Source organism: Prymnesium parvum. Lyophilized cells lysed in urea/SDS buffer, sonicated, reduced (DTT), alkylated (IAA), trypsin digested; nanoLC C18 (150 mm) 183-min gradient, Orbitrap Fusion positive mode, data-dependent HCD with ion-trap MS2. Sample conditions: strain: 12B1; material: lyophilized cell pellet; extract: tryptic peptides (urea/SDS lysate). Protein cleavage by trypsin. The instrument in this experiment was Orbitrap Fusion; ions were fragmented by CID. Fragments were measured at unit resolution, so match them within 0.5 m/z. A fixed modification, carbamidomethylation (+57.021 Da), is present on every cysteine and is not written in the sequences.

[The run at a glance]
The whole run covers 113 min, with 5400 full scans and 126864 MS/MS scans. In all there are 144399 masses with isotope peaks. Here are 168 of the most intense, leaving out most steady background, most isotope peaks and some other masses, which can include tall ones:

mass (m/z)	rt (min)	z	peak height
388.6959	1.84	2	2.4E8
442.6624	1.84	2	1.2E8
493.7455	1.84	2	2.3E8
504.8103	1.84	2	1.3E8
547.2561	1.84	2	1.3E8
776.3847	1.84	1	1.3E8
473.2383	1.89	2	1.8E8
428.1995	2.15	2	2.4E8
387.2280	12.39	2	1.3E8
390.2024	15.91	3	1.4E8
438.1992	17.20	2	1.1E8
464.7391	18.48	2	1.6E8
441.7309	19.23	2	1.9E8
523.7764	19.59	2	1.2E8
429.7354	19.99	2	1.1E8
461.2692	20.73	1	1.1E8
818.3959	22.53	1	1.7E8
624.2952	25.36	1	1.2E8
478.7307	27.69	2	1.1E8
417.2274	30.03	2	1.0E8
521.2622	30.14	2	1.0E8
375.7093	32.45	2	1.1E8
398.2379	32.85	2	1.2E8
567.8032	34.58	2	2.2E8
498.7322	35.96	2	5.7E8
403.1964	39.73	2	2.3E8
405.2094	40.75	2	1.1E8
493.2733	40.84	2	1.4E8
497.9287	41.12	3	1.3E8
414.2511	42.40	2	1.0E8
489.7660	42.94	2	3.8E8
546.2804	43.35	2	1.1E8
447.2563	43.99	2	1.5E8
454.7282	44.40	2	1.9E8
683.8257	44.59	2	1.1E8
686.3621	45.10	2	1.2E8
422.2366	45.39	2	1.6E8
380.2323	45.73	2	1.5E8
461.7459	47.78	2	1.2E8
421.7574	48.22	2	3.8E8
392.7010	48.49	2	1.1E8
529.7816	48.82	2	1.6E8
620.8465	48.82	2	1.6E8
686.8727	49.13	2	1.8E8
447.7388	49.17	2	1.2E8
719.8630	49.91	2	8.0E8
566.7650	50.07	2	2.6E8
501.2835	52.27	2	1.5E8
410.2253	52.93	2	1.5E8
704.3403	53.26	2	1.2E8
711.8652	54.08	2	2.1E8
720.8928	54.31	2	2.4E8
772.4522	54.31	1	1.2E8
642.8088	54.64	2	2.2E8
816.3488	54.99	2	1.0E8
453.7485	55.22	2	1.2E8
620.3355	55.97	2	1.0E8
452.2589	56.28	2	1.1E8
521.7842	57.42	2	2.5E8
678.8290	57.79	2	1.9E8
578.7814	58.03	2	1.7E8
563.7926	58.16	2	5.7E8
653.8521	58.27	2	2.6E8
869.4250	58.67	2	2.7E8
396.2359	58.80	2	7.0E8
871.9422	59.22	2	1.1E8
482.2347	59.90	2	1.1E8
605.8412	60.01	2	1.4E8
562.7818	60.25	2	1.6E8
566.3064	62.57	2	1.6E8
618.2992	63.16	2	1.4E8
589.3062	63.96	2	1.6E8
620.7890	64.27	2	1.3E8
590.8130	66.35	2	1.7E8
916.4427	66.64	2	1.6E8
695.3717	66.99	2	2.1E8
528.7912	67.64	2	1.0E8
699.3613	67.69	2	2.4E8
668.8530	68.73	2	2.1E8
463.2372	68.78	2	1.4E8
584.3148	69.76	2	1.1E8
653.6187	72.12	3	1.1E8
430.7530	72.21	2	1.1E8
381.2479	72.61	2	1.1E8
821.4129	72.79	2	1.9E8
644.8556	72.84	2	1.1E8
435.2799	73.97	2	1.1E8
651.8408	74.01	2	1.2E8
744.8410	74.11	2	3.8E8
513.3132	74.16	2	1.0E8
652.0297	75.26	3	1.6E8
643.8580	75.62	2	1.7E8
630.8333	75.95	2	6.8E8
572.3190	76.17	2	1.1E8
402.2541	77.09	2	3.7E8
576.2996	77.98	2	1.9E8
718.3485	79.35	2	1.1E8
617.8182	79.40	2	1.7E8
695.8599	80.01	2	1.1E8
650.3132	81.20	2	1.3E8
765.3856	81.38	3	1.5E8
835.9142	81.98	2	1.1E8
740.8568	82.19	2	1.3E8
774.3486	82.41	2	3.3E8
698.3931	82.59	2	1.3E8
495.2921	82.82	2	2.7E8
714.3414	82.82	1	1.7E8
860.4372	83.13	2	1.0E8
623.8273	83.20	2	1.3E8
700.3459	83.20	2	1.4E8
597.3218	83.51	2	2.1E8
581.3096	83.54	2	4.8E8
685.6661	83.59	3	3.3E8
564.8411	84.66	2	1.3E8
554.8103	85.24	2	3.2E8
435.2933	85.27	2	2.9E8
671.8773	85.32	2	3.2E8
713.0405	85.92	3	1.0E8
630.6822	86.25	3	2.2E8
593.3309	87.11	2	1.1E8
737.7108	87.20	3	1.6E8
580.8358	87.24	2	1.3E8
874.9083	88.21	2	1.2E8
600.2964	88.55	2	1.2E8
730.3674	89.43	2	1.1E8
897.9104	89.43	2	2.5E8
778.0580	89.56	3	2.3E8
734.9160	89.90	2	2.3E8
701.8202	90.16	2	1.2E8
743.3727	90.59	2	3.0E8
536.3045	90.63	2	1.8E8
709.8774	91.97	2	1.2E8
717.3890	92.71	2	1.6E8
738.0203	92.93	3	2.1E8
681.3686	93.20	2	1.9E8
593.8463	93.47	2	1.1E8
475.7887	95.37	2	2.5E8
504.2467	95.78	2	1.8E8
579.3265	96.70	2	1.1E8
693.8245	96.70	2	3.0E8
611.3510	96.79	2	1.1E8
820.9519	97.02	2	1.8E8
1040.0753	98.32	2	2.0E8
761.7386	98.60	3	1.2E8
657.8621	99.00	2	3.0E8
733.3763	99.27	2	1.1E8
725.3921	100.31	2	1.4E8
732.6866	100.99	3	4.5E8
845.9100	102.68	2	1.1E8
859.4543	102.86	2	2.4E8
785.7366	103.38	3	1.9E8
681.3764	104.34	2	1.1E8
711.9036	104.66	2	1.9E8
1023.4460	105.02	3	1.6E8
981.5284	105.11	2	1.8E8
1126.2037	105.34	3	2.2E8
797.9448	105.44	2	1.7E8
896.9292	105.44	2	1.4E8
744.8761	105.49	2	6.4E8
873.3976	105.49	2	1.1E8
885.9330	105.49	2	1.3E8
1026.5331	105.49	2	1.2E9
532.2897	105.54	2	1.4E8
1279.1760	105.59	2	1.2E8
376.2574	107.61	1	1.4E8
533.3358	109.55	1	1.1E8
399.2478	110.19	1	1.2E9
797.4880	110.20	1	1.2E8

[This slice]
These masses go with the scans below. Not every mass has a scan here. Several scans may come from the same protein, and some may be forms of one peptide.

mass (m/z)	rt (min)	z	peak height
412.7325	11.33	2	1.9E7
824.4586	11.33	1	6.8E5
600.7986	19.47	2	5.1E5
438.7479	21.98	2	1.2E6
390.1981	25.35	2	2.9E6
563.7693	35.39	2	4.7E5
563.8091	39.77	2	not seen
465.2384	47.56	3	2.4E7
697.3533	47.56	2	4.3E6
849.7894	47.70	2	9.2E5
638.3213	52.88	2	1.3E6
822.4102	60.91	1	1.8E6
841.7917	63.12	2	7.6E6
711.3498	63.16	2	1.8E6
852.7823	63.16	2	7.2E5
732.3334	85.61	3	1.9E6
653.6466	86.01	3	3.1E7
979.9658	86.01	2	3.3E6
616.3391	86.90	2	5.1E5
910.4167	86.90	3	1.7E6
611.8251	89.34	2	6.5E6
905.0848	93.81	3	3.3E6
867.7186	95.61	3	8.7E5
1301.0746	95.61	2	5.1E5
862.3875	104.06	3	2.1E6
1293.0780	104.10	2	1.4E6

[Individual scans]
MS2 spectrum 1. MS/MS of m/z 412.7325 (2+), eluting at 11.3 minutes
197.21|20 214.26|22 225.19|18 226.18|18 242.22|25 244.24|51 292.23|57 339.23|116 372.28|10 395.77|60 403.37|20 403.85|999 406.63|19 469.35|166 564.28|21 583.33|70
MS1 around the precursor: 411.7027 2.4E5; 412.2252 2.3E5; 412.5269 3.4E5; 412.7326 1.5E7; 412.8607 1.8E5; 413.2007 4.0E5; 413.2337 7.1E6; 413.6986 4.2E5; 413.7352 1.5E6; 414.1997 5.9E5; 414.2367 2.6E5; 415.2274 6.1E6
Peak annotations: 244.24 y2 +PK, 372.28 y3 +Q, 469.35 y4 +P, 583.33 y5 +N, 292.23 y5²⁺, 242.22 b2 +QI, 225.19 b2-NH3, 339.23 b3-NH3, 564.28 b5-NH3, 214.26 a2, 403.85 precursor-H2O²⁺
Possible peptides:
- QINPQPK - almost certain

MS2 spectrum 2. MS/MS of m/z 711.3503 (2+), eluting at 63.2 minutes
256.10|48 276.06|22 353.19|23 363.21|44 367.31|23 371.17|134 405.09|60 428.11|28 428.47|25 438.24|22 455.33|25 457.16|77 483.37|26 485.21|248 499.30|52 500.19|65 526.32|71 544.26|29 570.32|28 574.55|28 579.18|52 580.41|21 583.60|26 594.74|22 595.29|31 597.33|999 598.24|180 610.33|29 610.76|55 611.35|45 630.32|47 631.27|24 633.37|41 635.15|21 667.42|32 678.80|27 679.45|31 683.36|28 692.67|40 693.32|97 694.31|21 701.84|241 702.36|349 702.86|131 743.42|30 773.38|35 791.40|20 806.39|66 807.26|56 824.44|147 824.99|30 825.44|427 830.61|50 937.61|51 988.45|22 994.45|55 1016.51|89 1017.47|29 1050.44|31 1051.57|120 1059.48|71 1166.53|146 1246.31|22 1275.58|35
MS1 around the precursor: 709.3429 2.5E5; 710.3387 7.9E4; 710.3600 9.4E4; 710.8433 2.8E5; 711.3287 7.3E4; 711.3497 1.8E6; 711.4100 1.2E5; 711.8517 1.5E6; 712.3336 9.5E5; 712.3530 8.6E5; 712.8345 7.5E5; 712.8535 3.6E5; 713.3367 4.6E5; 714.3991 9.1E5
Peak annotations: 276.06 y2 +EK, 363.21 y3 +S, 500.19 y4 +H, 597.33 y5 +P, 824.44 y7 +NI, 937.61 y8 +L, 994.45 y9 +G, 1051.57 y10 +G, 526.32 y10²⁺, 1166.53 y11 +D, 633.37 y12²⁺ +V, 256.10 b3 +[Formyl]-GAV, 371.17 b4 +D, 428.11 b5 +G, 485.21 b6 +G, 825.44 b9 +LNI, 1059.48 b11 +PH, 1275.58 b13 +SE, 693.32 y6-NH3, 806.39 y7-H2O, 353.19 b4-H2O, 457.16 a6, 570.32 a7, 702.36 precursor-H2O²⁺
Possible peptides:
- [Formyl]-GAVDGGLNIPHSEK - highly likely

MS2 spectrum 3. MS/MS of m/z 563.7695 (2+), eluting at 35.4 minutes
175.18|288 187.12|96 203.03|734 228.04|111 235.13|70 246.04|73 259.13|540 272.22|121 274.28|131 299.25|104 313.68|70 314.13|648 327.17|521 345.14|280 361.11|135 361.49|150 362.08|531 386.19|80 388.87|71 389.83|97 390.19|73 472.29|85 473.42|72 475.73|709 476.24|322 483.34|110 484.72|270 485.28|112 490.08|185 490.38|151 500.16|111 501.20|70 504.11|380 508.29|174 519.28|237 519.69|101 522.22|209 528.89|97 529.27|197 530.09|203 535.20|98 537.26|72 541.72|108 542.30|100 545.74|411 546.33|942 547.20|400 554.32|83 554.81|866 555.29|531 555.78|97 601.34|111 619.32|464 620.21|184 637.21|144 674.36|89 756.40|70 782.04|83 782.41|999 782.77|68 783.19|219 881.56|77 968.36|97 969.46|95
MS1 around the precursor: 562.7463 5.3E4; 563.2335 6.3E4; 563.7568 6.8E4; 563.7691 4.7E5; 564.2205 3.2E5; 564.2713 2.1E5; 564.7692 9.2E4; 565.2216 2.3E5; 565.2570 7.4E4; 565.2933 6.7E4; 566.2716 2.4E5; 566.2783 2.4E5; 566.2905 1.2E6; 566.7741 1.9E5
Peak annotations: 175.18 y1 +R, 274.28 y2 +V, 361.11 y3 +S, 619.32 y5 +EE, 782.41 y6 +Y, 881.56 y7 +V, 968.36 y8 +S, 484.72 y8²⁺, 246.04 b3 +ASS, 345.14 b4 +V, 508.29 b5 +Y, 637.21 b6 +E, 472.29 y4-H2O, 601.34 y5-H2O, 228.04 b3-H2O, 327.17 b4-H2O, 490.38 y4 or b5-H2O, 554.81 precursor-H2O²⁺, 620.21 y5 isotope
Possible peptides:
- ASSVYEESVR - almost certain

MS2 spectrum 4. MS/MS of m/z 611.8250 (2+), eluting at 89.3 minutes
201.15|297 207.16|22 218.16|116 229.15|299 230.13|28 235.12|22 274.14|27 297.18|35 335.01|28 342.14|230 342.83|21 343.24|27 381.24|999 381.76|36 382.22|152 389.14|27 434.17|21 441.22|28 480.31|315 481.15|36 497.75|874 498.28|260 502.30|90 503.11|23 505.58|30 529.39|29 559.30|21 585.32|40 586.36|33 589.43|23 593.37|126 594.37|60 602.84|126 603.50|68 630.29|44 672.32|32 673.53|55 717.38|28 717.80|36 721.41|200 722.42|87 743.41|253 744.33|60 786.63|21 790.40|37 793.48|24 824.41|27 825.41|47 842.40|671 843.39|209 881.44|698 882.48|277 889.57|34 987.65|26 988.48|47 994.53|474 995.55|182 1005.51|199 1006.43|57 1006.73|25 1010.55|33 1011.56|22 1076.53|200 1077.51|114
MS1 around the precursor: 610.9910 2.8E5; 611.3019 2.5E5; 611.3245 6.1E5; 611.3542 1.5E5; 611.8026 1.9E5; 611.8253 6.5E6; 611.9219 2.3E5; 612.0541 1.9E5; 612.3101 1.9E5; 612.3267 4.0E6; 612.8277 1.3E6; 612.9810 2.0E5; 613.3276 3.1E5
Peak annotations: 218.16 y2 +AK, 381.24 y3 +Y, 480.31 y4 +V, 593.37 y5 +I, 297.18 y5²⁺, 721.41 y6 +Q, 881.44 y7 +C, 441.22 y7²⁺, 994.53 y8 +I, 497.75 y8²⁺, 229.15 b2 +DI, 342.14 b3 +I, 502.30 b4 +C, 630.29 b5 +Q, 743.41 b6 +I, 842.40 b7 +V, 1005.51 b8 +Y, 1076.53 b9 +A, 824.41 b7-H2O, 825.41 b7-NH3, 987.65 b8-H2O, 988.48 b8-NH3, 201.15 a2 or y2-NH3, 602.84 precursor-H2O²⁺, 481.15 y4 isotope, 503.11 b4 isotope, 594.37 y5 isotope, 722.42 y6 isotope, 744.33 b6 isotope, 843.39 b7 isotope, 882.48 y7 isotope, 995.55 y8 isotope, 1006.43 b8 isotope, 1077.51 b9 isotope
Possible peptides:
- DIICQIVYAK - almost certain

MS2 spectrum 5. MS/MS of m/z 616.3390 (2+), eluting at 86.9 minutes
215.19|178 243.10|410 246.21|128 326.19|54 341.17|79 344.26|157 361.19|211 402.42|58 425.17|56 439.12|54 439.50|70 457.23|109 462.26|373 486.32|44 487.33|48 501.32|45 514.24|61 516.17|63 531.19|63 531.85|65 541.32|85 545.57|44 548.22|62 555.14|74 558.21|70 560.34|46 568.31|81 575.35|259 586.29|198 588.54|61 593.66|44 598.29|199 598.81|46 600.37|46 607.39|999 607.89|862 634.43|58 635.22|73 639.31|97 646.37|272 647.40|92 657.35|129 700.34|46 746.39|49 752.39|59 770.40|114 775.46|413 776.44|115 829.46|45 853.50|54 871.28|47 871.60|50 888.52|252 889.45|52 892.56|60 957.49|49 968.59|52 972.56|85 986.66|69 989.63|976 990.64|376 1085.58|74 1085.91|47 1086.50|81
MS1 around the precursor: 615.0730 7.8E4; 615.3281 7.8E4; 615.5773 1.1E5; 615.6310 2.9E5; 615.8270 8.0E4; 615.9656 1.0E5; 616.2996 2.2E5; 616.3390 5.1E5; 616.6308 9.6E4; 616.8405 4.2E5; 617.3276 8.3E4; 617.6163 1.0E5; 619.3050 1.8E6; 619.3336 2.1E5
Peak annotations: 246.21 y2 +VK, 361.19 y3 +D, 462.26 y4 +T, 575.35 y5 +L, 646.37 y6 +A, 775.46 y7 +E, 888.52 y8 +L, 989.63 y9 +T, 243.10 b2 +LE, 344.26 b3 +T, 457.23 b4 +L, 586.29 b5 +E, 657.35 b6 +A, 770.40 b7 +L, 986.66 b9 +TD, 1085.58 b10 +V, 972.56 y9-NH3, 326.19 b3-H2O, 568.31 b5-H2O, 639.31 b6-H2O, 752.39 b7-H2O, 853.50 b8-H2O, 968.59 b9-H2O, 215.19 a2, 607.39 precursor-H2O²⁺, 647.40 y6 isotope, 776.44 y7 isotope, 889.45 y8 isotope, 990.64 y9 isotope
Possible peptides:
- LETLEALTDVK - almost certain

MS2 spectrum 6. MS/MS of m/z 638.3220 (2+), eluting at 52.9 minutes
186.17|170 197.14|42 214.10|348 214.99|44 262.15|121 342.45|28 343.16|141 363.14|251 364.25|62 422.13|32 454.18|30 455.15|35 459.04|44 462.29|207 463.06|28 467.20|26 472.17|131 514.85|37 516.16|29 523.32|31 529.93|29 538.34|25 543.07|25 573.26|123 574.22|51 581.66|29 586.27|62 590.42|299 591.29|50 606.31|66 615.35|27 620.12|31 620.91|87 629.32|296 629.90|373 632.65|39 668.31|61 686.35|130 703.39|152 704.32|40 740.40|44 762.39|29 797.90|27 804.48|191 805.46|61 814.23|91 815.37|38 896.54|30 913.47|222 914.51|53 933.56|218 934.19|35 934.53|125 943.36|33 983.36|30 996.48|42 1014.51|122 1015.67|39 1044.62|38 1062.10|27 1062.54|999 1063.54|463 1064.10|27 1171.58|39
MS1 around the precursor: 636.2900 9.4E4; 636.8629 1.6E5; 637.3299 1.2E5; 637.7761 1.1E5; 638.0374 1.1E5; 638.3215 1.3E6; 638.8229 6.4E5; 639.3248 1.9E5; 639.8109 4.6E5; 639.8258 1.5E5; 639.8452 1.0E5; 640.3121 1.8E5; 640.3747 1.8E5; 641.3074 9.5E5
Peak annotations: none
Possible peptides: no reliable match

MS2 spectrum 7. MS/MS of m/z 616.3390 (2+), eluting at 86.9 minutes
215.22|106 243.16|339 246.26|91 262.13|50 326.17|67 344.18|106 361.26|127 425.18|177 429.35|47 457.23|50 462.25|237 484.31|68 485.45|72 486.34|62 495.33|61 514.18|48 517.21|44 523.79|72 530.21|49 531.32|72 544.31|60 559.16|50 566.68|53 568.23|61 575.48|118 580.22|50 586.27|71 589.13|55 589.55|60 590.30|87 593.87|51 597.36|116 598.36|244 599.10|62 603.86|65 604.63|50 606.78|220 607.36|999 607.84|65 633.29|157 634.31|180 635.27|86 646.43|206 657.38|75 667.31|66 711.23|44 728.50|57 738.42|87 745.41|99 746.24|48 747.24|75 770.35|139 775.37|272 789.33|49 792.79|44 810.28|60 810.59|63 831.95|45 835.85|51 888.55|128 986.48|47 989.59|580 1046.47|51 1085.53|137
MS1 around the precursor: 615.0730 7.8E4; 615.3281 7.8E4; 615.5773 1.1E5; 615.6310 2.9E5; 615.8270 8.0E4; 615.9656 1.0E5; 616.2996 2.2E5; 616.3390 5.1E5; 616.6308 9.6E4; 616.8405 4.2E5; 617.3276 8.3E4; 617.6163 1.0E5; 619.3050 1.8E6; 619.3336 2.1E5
The same precursor as scan 5 and at about the same time. Recurring here: scan 5's y2, y3, y4, y5, y6, y7, y8 and y9.
Peak annotations: 246.26 y2 +VK, 361.26 y3 +D, 462.25 y4 +T, 575.48 y5 +L, 646.43 y6 +A, 775.37 y7 +E, 888.55 y8 +L, 989.59 y9 +T, 495.33 y9²⁺, 243.16 b2 +LE, 344.18 b3 +T, 457.23 b4 +L, 586.27 b5 +E, 657.38 b6 +A, 770.35 b7 +L, 986.48 b9 +TD, 1085.53 b10 +V, 326.17 b3-H2O, 568.23 b5-H2O, 215.22 a2, 429.35 a4, 607.36 precursor-H2O²⁺
Possible peptides:
- LETLEALTDVK - almost certain

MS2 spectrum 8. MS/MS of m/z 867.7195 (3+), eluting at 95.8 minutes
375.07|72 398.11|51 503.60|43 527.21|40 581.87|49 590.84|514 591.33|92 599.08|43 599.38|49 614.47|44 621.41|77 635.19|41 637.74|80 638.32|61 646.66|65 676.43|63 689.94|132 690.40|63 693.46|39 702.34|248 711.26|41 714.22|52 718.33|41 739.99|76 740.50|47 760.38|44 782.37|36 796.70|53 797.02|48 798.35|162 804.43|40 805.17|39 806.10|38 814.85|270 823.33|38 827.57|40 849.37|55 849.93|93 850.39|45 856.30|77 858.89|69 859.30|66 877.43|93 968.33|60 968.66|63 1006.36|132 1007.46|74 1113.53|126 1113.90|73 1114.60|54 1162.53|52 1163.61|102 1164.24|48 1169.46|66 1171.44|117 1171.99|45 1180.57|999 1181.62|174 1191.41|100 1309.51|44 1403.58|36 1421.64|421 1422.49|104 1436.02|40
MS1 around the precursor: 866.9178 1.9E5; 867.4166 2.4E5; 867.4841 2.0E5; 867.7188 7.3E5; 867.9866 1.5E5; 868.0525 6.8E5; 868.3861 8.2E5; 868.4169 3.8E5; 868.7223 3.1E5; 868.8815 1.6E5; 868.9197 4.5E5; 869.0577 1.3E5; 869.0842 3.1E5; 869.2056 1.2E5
Peak annotations: 375.07 y3 +VEK, 782.37 y6 +M[Oxidation]FL, 968.33 y8 +GE, 1180.57 y10 +PD, 590.84 y10²⁺, 1309.51 y11 +E, 798.35 y14²⁺ +GQT, 599.38 b5, 714.22 b6 +D, 877.43 b7 +Y, 1006.36 b8 +E, 1191.41 b10 +GQ, 1421.64 b12 +TE, 711.26 b12²⁺, 1113.90 b19²⁺, 1162.53 y10-H2O, 1171.44 y20-H2O²⁺, 859.30 b7-H2O, 1403.58 b12-H2O, 702.34 b12-H2O²⁺, 1007.46 b8 isotope, 1181.62 y10 isotope, 1422.49 b12 isotope
Possible peptides:
- LQLDEDYEGQTEPDGEM[Oxidation]FLVEK - almost certain

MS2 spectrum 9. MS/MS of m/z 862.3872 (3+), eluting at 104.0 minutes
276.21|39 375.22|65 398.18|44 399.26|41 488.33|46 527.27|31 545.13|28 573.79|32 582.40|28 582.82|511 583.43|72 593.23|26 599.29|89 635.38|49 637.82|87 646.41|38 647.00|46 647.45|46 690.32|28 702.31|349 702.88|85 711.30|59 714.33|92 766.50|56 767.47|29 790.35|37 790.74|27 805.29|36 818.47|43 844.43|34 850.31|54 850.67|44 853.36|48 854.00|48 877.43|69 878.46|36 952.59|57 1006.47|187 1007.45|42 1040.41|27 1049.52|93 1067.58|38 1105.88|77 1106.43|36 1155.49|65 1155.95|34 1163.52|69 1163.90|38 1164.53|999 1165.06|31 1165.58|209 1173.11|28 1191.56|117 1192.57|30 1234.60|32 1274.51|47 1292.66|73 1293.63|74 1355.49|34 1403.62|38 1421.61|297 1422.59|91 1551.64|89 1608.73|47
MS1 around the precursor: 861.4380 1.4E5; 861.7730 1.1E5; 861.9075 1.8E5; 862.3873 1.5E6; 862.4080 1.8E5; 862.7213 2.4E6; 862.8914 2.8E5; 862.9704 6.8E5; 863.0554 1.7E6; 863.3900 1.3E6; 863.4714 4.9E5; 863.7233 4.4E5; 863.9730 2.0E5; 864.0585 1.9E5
Relative to scan 8, this peptide measures about 16.00 Da lighter. The peaks in common include that scan's b5, b6, b8, b10, b12, b12²⁺ and y3. Shifted by that mass, divided by the ion's charge: scan 8's y6 to 766.50, y8 to 952.59, y10 to 1164.53, y10²⁺ to 582.82, y11 to 1293.63.
Peak annotations: 276.21 y2 +EK, 375.22 y3 +V, 488.33 y4 +L, 635.38 y5 +F, 766.50 y6 +M, 952.59 y8 +GE, 1067.58 y9 +D, 1164.53 y10 +P, 582.82 y10²⁺, 1293.63 y11 +E, 790.35 y14²⁺ +GQT, 599.29 b5, 714.33 b6 +D, 1006.47 b8 +YE, 1191.56 b10 +GQ, 1292.66 b11 +T, 647.00 b11²⁺, 1421.61 b12 +E, 711.30 b12²⁺, 1155.49 b20²⁺, 582.40 b5-NH3, 637.82 b11-H2O²⁺, 1403.62 b12-H2O, 702.31 b12-H2O²⁺, 1040.41 b18-H2O²⁺, 767.47 y6 isotope, 1007.45 b8 isotope, 1192.57 b10 isotope, 1422.59 b12 isotope
Possible peptides:
- LQLDEDYEGQTEPDGEMFLVEK - almost certain

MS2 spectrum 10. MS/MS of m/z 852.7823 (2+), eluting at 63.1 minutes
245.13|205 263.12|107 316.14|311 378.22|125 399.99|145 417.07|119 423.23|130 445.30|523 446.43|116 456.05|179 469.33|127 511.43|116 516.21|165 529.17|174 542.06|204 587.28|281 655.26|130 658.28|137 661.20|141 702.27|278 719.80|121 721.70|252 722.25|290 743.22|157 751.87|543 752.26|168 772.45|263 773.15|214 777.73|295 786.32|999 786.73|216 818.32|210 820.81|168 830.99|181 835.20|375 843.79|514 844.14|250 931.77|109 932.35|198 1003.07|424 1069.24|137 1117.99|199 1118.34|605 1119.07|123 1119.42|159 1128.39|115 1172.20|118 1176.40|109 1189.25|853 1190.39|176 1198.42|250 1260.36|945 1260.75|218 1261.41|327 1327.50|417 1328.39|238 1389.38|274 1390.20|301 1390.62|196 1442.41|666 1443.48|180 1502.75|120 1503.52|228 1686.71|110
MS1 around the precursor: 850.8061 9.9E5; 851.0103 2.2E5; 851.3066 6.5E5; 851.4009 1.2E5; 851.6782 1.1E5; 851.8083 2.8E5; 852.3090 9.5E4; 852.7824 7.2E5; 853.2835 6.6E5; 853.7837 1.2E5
Peak annotations: 263.12 y2 +ED, 378.22 y3 +D, 529.17 y4 +E[Cation:Na], 658.28 y5 +E, 773.15 y6 +D, 1003.07 y8 +DD, 1118.34 y9 +D, 1189.25 y10 +A, 1260.36 y11 +A, 1389.38 y12 +E, 316.14 b3 +MAL, 445.30 b4 +E, 516.21 b5 +A, 587.28 b6 +A, 702.27 b7 +D, 932.35 b9 +DD, 1176.40 b11 +DE, 1327.50 b12 +E[Cation:Na], 1442.41 b13 +D, 245.13 y2-H2O, 417.07 a4, 843.79 precursor-H2O²⁺, 446.43 b4 isotope, 1190.39 y10 isotope, 1328.39 b12 isotope, 1443.48 b13 isotope
Possible peptides:
- MALEAADDDDEEDED, carrying a sodium ion in place of a proton (+21.982 Da) at an undetermined site - highly likely

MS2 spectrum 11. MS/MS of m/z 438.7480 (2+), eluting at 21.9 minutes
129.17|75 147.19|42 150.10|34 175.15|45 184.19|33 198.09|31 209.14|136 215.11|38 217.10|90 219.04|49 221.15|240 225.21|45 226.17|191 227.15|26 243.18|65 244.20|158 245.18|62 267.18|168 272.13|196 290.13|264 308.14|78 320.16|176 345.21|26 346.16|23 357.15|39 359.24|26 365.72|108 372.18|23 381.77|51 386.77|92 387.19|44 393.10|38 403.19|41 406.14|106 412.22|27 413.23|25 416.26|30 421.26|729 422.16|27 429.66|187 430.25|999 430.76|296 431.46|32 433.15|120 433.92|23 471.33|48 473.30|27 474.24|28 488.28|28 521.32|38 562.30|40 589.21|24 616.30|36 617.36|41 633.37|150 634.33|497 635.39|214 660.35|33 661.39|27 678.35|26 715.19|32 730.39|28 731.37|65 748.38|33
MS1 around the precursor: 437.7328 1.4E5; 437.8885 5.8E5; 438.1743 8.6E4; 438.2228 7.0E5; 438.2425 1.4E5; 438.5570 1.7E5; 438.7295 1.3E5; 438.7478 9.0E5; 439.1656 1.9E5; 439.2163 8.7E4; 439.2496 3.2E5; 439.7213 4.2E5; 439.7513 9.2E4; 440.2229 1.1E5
Peak annotations: 147.19 y1 +K, 244.20 y2 +P, 471.33 y4 +NL, 634.33 y5 +Y, 243.18 b2 +NK, 406.14 b3 +Y, 633.37 b5 +NL, 730.39 b6 +P, 365.72 b6²⁺, 129.17 y1-H2O, 617.36 y5-NH3, 225.21 b2-H2O, 215.11 a2, 226.17 b2-NH3 or y2-H2O, 429.66 precursor-H2O²⁺, 635.39 y5 isotope
Possible peptides:
- NKYNLPK - almost certain

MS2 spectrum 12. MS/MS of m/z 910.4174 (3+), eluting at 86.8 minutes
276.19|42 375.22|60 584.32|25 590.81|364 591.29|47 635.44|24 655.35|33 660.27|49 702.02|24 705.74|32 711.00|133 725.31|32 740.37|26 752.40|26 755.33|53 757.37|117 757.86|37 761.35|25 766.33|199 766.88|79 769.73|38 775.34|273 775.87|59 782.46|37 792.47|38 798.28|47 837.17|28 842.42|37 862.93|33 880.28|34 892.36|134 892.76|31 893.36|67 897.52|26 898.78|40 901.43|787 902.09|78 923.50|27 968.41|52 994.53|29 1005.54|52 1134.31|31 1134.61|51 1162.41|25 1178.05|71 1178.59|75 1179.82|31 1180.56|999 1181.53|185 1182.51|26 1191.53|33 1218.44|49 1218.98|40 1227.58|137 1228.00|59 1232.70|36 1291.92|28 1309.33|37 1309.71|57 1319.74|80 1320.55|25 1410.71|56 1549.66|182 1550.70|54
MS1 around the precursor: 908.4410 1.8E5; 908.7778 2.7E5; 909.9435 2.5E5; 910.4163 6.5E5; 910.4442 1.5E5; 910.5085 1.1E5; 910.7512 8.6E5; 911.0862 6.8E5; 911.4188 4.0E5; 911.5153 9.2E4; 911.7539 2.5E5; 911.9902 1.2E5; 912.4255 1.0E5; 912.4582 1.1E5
Compared with scan 8, the neutral mass is about 128.09 Da heavier. The peaks in common include that scan's y3, y6, y10, y10²⁺ and y11. Moved by the same mass: that scan's b6 to 842.42 (b7 here), b7 to 1005.54 (b8 here), b8 to 1134.61 (b9 here), b10 to 1319.74 (b11 here), b12 to 1549.66 (b13 here).
Peak annotations: 276.19 y2 +EK, 375.22 y3 +V, 635.44 y5 +FL, 782.46 y6 +M[Oxidation], 1180.56 y10, 590.81 y10²⁺, 1309.71 y11 +E, 655.35 y11²⁺, 1410.71 y12 +T, 862.93 y15²⁺ +EGQ, 842.42 b7, 1005.54 b8 +Y, 1134.61 b9 +E, 1191.53 b10 +G, 1319.74 b11 +Q, 660.27 b11²⁺, 711.00 b12²⁺ +T, 1549.66 b13 +E, 775.34 b13²⁺, 1178.05 b20²⁺, 1227.58 b21²⁺ +V, 766.33 b13-H2O²⁺, 1181.53 y10 isotope, 1320.55 b11 isotope, 1550.70 b13 isotope
Possible peptides:
- KLQLDEDYEGQTEPDGEM[Oxidation]FLVEK - almost certain

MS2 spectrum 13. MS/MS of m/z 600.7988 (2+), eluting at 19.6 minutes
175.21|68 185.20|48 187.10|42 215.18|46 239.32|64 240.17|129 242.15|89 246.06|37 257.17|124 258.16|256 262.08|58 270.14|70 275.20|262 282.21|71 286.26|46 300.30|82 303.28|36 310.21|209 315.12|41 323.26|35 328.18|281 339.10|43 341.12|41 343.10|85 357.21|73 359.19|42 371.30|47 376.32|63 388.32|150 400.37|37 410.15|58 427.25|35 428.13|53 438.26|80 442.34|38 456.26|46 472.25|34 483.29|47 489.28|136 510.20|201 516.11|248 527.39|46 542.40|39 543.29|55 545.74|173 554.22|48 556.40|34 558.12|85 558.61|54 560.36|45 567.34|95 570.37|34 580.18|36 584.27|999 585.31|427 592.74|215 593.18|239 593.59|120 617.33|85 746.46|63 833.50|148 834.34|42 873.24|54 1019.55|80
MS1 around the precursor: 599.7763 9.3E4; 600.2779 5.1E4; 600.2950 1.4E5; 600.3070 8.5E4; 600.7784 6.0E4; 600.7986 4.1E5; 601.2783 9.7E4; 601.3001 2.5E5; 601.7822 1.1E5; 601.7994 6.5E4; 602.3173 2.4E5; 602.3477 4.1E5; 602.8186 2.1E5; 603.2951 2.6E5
Peak annotations: none
Possible peptides: not identified

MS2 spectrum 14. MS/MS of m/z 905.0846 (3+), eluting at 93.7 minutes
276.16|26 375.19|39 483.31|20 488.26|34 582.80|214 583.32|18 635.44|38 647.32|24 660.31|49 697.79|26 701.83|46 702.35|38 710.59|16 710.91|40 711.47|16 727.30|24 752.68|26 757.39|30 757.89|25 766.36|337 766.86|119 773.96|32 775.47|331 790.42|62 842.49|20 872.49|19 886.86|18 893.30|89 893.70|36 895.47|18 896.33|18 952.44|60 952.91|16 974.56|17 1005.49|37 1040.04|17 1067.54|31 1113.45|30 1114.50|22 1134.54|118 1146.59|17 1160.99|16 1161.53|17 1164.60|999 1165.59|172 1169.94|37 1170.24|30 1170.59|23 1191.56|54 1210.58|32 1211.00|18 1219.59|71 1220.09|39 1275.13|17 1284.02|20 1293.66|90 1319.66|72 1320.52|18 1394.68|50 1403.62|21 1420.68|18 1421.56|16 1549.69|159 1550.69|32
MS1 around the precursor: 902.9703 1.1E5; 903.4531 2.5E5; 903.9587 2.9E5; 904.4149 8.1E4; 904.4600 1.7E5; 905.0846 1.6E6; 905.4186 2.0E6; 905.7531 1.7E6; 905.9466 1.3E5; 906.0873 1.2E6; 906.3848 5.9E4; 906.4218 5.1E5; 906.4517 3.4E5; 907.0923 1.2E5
Against scan 12, the neutral mass is about 16.00 Da lighter. The peaks in common include scan 12's b11, b11²⁺, b12²⁺, b13, b13²⁺, y2, y3 and y5. Moved by the same mass, divided by the ion's charge: scan 12's b20²⁺ to 1169.94, b21²⁺ to 1219.59, y6 to 766.36, y10 to 1164.60, y10²⁺ to 582.80.
Peak annotations: 276.16 y2 +EK, 375.19 y3 +V, 488.26 y4 +L, 635.44 y5 +F, 766.36 y6 +M, 895.47 y7 +E, 952.44 y8 +G, 1067.54 y9 +D, 1164.60 y10 +P, 582.80 y10²⁺, 1293.66 y11 +E, 647.32 y11²⁺, 1394.68 y12 +T, 697.79 y12²⁺, 790.42 y14²⁺ +GQ, 483.31 b4, 727.30 b6 +DE, 842.49 b7 +D, 1005.49 b8 +Y, 1134.54 b9 +E, 1191.56 b10 +G, 1319.66 b11 +Q, 660.31 b11²⁺, 1420.68 b12 +T, 710.91 b12²⁺, 1549.69 b13 +E, 775.47 b13²⁺, 1113.45 b19²⁺, 1169.94 b20²⁺ +L, 1219.59 b21²⁺ +V, 1403.62 b12-NH3, 701.83 b12-H2O²⁺, 1210.58 b21-H2O²⁺, 1165.59 y10 isotope, 1320.52 b11 isotope, 1421.56 b12 isotope, 1550.69 b13 isotope
Possible peptides:
- KLQLDEDYEGQTEPDGEMFLVEK - almost certain

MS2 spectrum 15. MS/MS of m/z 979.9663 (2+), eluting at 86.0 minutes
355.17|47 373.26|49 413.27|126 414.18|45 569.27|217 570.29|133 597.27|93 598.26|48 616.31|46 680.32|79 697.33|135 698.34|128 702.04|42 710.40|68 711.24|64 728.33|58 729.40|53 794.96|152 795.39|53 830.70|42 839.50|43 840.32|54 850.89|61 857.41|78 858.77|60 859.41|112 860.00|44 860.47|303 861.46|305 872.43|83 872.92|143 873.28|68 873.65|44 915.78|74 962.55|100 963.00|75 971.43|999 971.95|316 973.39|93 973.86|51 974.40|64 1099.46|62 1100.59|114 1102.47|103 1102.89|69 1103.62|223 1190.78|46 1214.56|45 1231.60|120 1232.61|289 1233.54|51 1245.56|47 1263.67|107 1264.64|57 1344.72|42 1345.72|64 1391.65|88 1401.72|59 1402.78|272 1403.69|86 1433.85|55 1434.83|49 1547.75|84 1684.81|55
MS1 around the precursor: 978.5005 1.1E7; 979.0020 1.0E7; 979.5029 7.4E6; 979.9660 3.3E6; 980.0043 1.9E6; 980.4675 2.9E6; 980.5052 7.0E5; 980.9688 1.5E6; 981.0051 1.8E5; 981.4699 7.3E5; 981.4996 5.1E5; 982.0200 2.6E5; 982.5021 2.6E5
Peak annotations: 413.27 y3 +HEK, 569.27 y5 +GV, 697.33 y6 +Q, 860.47 y7 +Y, 973.39 y8 +L, 1102.47 y9 +E, 1231.60 y10 +E, 616.31 y10²⁺, 1344.72 y11 +L, 1401.72 y12 +G, 728.33 b7, 857.41 b8 +E, 1099.46 b10 +EL, 680.32 y6-NH3, 1214.56 y10-NH3, 597.27 b6-H2O, 710.40 b7-H2O, 839.50 b8-H2O, 971.95 precursor-NH3²⁺, 414.18 y3 isotope, 598.26 b6-H2O isotope
Possible peptides:
- EIEGEGLEELYQGVHEK - almost certain

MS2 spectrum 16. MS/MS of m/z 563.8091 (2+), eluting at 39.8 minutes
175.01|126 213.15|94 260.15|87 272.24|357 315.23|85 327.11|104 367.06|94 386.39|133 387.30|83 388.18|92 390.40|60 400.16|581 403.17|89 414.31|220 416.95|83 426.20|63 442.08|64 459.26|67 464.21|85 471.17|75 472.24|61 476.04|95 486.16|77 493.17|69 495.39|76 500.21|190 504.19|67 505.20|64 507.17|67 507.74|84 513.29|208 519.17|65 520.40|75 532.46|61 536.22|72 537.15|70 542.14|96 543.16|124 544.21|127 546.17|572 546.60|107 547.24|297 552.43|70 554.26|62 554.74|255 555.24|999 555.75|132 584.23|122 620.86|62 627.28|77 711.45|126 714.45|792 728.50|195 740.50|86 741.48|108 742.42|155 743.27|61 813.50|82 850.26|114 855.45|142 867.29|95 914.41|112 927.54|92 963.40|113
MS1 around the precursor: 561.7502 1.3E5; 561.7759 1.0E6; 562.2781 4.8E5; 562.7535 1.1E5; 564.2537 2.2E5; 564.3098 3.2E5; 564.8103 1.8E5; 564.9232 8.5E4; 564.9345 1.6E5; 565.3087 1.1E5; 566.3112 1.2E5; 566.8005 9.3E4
Peak annotations: 175.01 y1 +R, 272.24 y2 +P, 486.16 y4 +VD, 543.16 y5 +G, 914.41 y10, 507.17 y11²⁺ +V, 213.15 b2 +IV, 426.20 b5 +AAA, 513.29 b6 +S, 584.23 b7 +A, 740.50 b9 +GV, 855.45 b10 +D, 495.39 b6-H2O, 327.11 a4, 555.24 precursor-H2O²⁺
Possible peptides:
- IVAAASAGVDPR - almost certain

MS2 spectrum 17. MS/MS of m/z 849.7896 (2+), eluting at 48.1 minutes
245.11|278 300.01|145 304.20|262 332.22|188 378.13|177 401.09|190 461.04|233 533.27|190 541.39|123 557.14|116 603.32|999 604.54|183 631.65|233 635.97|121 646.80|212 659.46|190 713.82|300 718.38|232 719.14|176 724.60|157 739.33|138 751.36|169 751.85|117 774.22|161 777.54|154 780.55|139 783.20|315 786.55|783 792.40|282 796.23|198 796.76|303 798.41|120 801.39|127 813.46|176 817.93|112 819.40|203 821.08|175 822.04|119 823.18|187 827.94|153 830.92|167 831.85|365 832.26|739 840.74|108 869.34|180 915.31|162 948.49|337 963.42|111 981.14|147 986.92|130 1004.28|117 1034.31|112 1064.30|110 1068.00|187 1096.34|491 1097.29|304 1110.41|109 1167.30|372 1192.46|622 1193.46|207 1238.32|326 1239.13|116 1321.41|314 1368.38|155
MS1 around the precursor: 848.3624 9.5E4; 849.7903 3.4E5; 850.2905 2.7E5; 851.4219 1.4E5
Peak annotations: 378.13 y3 +DED, 751.36 y6 +DEE, 981.14 y8 +DD, 1096.34 y9 +D, 1167.30 y10 +A, 1238.32 y11 +A, 332.22 b3 +M[Oxidation]AL, 461.04 b4 +E, 603.32 b6 +AA, 718.38 b7 +D, 948.49 b9 +DD, 1192.46 b11 +DE, 1321.41 b12 +E, 245.11 y2-H2O, 304.20 a3, 840.74 precursor-H2O²⁺, 1097.29 y9 isotope, 1193.46 b11 isotope, 1239.13 y11 isotope
Possible peptides:
- M[Oxidation]ALEAADDDDEEDED - almost certain

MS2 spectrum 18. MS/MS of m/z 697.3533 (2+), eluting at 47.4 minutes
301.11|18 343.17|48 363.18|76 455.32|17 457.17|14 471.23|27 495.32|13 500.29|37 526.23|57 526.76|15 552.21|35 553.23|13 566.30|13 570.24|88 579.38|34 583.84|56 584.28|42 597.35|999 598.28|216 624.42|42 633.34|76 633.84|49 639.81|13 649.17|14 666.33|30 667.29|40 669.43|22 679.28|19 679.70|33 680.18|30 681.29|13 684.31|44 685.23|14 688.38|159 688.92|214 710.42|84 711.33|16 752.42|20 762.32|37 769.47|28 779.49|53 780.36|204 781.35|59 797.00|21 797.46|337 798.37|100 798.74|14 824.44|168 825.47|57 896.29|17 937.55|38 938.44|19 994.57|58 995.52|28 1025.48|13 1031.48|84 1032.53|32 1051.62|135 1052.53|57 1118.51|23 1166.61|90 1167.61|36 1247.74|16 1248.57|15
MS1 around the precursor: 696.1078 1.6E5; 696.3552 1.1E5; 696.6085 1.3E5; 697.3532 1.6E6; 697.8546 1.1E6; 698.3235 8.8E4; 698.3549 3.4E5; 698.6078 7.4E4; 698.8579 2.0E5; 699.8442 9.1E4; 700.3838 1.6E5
Against scan 2, the neutral mass is about 27.99 Da lighter. Shared peaks include scan 2's y5, y7, y8, y9, y10, y10²⁺, y11 and y12²⁺. Moved by the same mass: that scan's b4 to 343.17, b9 to 797.46, b11 to 1031.48.
Peak annotations: 363.18 y3 +SEK, 500.29 y4 +H, 597.35 y5 +P, 710.42 y6 +I, 824.44 y7 +N, 937.55 y8 +L, 994.57 y9 +G, 1051.62 y10 +G, 526.23 y10²⁺, 1166.61 y11 +D, 583.84 y11²⁺, 633.34 y12²⁺ +V, 343.17 b4, 570.24 b7 +GGL, 684.31 b8 +N, 797.46 b9 +I, 1031.48 b11 +PH, 1118.51 b12 +S, 579.38 y5-H2O, 552.21 b7-H2O, 666.33 b8-H2O, 667.29 b8-NH3, 779.49 b9-H2O, 780.36 b9-NH3, 769.47 a9, 688.38 precursor-H2O²⁺, 553.23 b7-H2O isotope, 598.28 y5 isotope, 685.23 b8 isotope, 711.33 y6 isotope, 781.35 b9-NH3 isotope, 798.37 b9 isotope, 825.47 y7 isotope, 938.44 y8 isotope, 995.52 y9 isotope, 1032.53 b11 isotope, 1052.53 y10 isotope, 1167.61 y11 isotope
Possible peptides:
- GAVDGGLNIPHSEK - almost certain

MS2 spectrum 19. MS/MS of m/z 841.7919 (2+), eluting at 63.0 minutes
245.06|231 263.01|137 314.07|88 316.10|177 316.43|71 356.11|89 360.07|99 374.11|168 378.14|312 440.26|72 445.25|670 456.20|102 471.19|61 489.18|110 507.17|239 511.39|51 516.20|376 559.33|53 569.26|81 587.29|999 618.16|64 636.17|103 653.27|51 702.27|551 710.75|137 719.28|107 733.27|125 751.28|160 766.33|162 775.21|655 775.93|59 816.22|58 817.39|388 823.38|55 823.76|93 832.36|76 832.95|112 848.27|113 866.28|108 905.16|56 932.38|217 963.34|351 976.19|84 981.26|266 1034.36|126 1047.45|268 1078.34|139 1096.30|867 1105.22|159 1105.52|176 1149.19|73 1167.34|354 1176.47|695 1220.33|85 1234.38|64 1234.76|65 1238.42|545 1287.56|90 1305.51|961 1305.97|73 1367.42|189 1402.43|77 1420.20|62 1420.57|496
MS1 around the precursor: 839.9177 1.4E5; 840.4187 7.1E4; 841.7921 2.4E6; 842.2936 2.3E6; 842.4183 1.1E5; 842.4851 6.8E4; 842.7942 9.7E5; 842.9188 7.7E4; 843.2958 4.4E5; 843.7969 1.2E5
Compared with scan 17, this peptide measures about 16.00 Da lighter. Recurring here: that scan's y3, y6, y8, y9, y10 and y11. Moved by the same mass: that scan's b3 to 316.10, b4 to 445.25, b6 to 587.29, b7 to 702.27, b9 to 932.38.
Peak annotations: 263.01 y2 +ED, 378.14 y3 +D, 507.17 y4 +E, 636.17 y5 +E, 751.28 y6 +D, 866.28 y7 +D, 981.26 y8 +D, 1096.30 y9 +D, 1167.34 y10 +A, 1238.42 y11 +A, 1367.42 y12 +E, 316.10 b3 +MAL, 445.25 b4 +E, 516.20 b5 +A, 587.29 b6 +A, 702.27 b7 +D, 817.39 b8 +D, 932.38 b9 +D, 1047.45 b10 +D, 1176.47 b11 +E, 1305.51 b12 +E, 1420.57 b13 +D, 245.06 y2-H2O, 360.07 y3-H2O, 489.18 y4-H2O, 618.16 y5-H2O, 733.27 y6-H2O, 848.27 y7-H2O, 1078.34 y9-H2O, 1220.33 y11-H2O, 569.26 b6-H2O, 1287.56 b12-H2O, 1402.43 b13-H2O, 559.33 a6, 832.95 precursor-H2O²⁺
Possible peptides:
- MALEAADDDDEEDED - almost certain

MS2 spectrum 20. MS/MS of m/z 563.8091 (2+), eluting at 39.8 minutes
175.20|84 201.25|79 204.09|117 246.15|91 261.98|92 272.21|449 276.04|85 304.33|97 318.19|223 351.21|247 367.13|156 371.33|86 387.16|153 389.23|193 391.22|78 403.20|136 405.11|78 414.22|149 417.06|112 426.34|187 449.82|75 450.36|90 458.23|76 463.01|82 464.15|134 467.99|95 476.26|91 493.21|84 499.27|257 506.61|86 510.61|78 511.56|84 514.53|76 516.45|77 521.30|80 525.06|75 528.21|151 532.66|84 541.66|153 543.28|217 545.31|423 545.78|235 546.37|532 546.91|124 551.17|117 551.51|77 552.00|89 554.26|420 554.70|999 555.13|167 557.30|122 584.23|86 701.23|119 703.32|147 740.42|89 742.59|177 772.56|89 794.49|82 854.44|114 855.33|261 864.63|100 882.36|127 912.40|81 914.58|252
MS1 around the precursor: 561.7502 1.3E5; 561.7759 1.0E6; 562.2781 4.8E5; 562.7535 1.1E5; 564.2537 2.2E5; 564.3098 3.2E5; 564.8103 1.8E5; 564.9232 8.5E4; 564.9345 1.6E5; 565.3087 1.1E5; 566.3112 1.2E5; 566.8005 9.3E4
The same precursor as scan 16 and at about the same time. Recurring here: that scan's b5, b7, b9, b10, y1, y2, y5 and y10.
Peak annotations: 175.20 y1 +R, 272.21 y2 +P, 387.16 y3 +D, 543.28 y5 +GV, 701.23 y7 +SA, 351.21 y7²⁺, 772.56 y8 +A, 914.58 y10 +AA, 458.23 y10²⁺, 426.34 b5, 584.23 b7 +SA, 740.42 b9 +GV, 855.33 b10 +D, 554.70 precursor-H2O²⁺
Possible peptides:
- IVAAASAGVDPR - highly likely

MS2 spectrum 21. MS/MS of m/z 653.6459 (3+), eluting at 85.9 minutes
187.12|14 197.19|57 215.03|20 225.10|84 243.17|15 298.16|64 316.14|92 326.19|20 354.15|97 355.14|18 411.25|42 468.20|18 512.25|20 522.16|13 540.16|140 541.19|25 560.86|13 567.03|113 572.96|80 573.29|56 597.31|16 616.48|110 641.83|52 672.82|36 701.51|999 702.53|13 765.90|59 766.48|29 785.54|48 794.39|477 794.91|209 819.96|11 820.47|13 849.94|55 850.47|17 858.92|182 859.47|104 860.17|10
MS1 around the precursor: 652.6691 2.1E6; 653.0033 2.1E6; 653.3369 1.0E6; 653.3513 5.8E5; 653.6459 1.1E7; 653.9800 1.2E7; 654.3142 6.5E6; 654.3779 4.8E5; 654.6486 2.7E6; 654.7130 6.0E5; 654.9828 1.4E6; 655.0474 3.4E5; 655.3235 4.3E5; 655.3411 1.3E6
Peak annotations: 616.48 y10²⁺, 672.82 y11²⁺ +L, 701.51 y12²⁺ +G, 765.90 y13²⁺ +E, 794.39 y14²⁺ +G, 858.92 y15²⁺ +E, 572.96 y15³⁺, 785.54 y14-H2O²⁺, 849.94 y15-H2O²⁺, 225.10 b2-H2O, 354.15 b3-H2O, 540.16 b5-H2O, 355.14 b3-H2O isotope, 541.19 b5-H2O isotope
Possible peptides:
- EIEGEGLEELYQGVHEK - almost certain

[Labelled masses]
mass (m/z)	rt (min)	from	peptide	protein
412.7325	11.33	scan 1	QINPQPK	Large ribosomal subunit protein uL18 C-terminal eukaryotes domain-containing protein (A0AB34JFM4)
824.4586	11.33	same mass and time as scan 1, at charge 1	QINPQPK	Large ribosomal subunit protein uL18 C-terminal eukaryotes domain-containing protein (A0AB34JFM4)
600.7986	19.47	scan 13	no label	-
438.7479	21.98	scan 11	NKYNLPK	Large ribosomal subunit protein uL18 C-terminal eukaryotes domain-containing protein (A0AB34JFM4)
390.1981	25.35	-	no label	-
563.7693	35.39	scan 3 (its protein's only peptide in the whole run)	ASSVYEESVR	Uncharacterized protein (A0AB34K0M6) (rests on one peptide)
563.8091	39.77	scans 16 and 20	IVAAASAGVDPR	Acetyl-CoA C-acetyltransferase (A0AB34IS07)
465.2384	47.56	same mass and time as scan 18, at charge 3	GAVDGGLNIPHSEK	Large ribosomal subunit protein uL18 C-terminal eukaryotes domain-containing protein (A0AB34JFM4)
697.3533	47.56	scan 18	GAVDGGLNIPHSEK	Large ribosomal subunit protein uL18 C-terminal eukaryotes domain-containing protein (A0AB34JFM4)
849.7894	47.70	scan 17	M[Oxidation]ALEAADDDDEEDED	Large ribosomal subunit protein uL18 C-terminal eukaryotes domain-containing protein (A0AB34JFM4)
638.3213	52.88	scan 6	no label	-
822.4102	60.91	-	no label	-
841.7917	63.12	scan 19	MALEAADDDDEEDED	Large ribosomal subunit protein uL18 C-terminal eukaryotes domain-containing protein (A0AB34JFM4)
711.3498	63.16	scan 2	[Formyl]-GAVDGGLNIPHSEK	Large ribosomal subunit protein uL18 C-terminal eukaryotes domain-containing protein (A0AB34JFM4)
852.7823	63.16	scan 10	MALEAADDDDEEDED with a sodium ion in place of a proton (+21.982 Da); the site is not settled	Large ribosomal subunit protein uL18 C-terminal eukaryotes domain-containing protein (A0AB34JFM4)
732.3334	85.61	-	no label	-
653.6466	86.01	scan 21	EIEGEGLEELYQGVHEK	Large ribosomal subunit protein uL18 C-terminal eukaryotes domain-containing protein (A0AB34JFM4)
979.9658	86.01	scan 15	EIEGEGLEELYQGVHEK	Large ribosomal subunit protein uL18 C-terminal eukaryotes domain-containing protein (A0AB34JFM4)
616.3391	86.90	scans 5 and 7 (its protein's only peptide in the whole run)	LETLEALTDVK	Uncharacterized protein (A0AB34JLX4) (rests on one peptide)
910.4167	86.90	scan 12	KLQLDEDYEGQTEPDGEM[Oxidation]FLVEK	Large ribosomal subunit protein uL18 C-terminal eukaryotes domain-containing protein (A0AB34JFM4)
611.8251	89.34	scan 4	DIICQIVYAK	Large ribosomal subunit protein uL18 C-terminal eukaryotes domain-containing protein (A0AB34JFM4)
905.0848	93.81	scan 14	KLQLDEDYEGQTEPDGEMFLVEK	Large ribosomal subunit protein uL18 C-terminal eukaryotes domain-containing protein (A0AB34JFM4)
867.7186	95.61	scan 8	LQLDEDYEGQTEPDGEM[Oxidation]FLVEK	Large ribosomal subunit protein uL18 C-terminal eukaryotes domain-containing protein (A0AB34JFM4)
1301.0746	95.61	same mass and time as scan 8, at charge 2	LQLDEDYEGQTEPDGEM[Oxidation]FLVEK	Large ribosomal subunit protein uL18 C-terminal eukaryotes domain-containing protein (A0AB34JFM4)
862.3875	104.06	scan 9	LQLDEDYEGQTEPDGEMFLVEK	Large ribosomal subunit protein uL18 C-terminal eukaryotes domain-containing protein (A0AB34JFM4)
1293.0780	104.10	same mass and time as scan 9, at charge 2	LQLDEDYEGQTEPDGEMFLVEK	Large ribosomal subunit protein uL18 C-terminal eukaryotes domain-containing protein (A0AB34JFM4)

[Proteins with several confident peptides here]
- Scans 1, 2, 4, 8, 9, 10, 11, 12, 14, 15, 17, 18, 19 and 21: 8 peptides of Large ribosomal subunit protein uL18 C-terminal eukaryotes domain-containing protein (AB1Y20_023237, A0AB34JFM4). These scans cover residues 42-48, 59-68, 112-134, 164-177, 229-245, 263-269 and 288-302 of its 302 residues.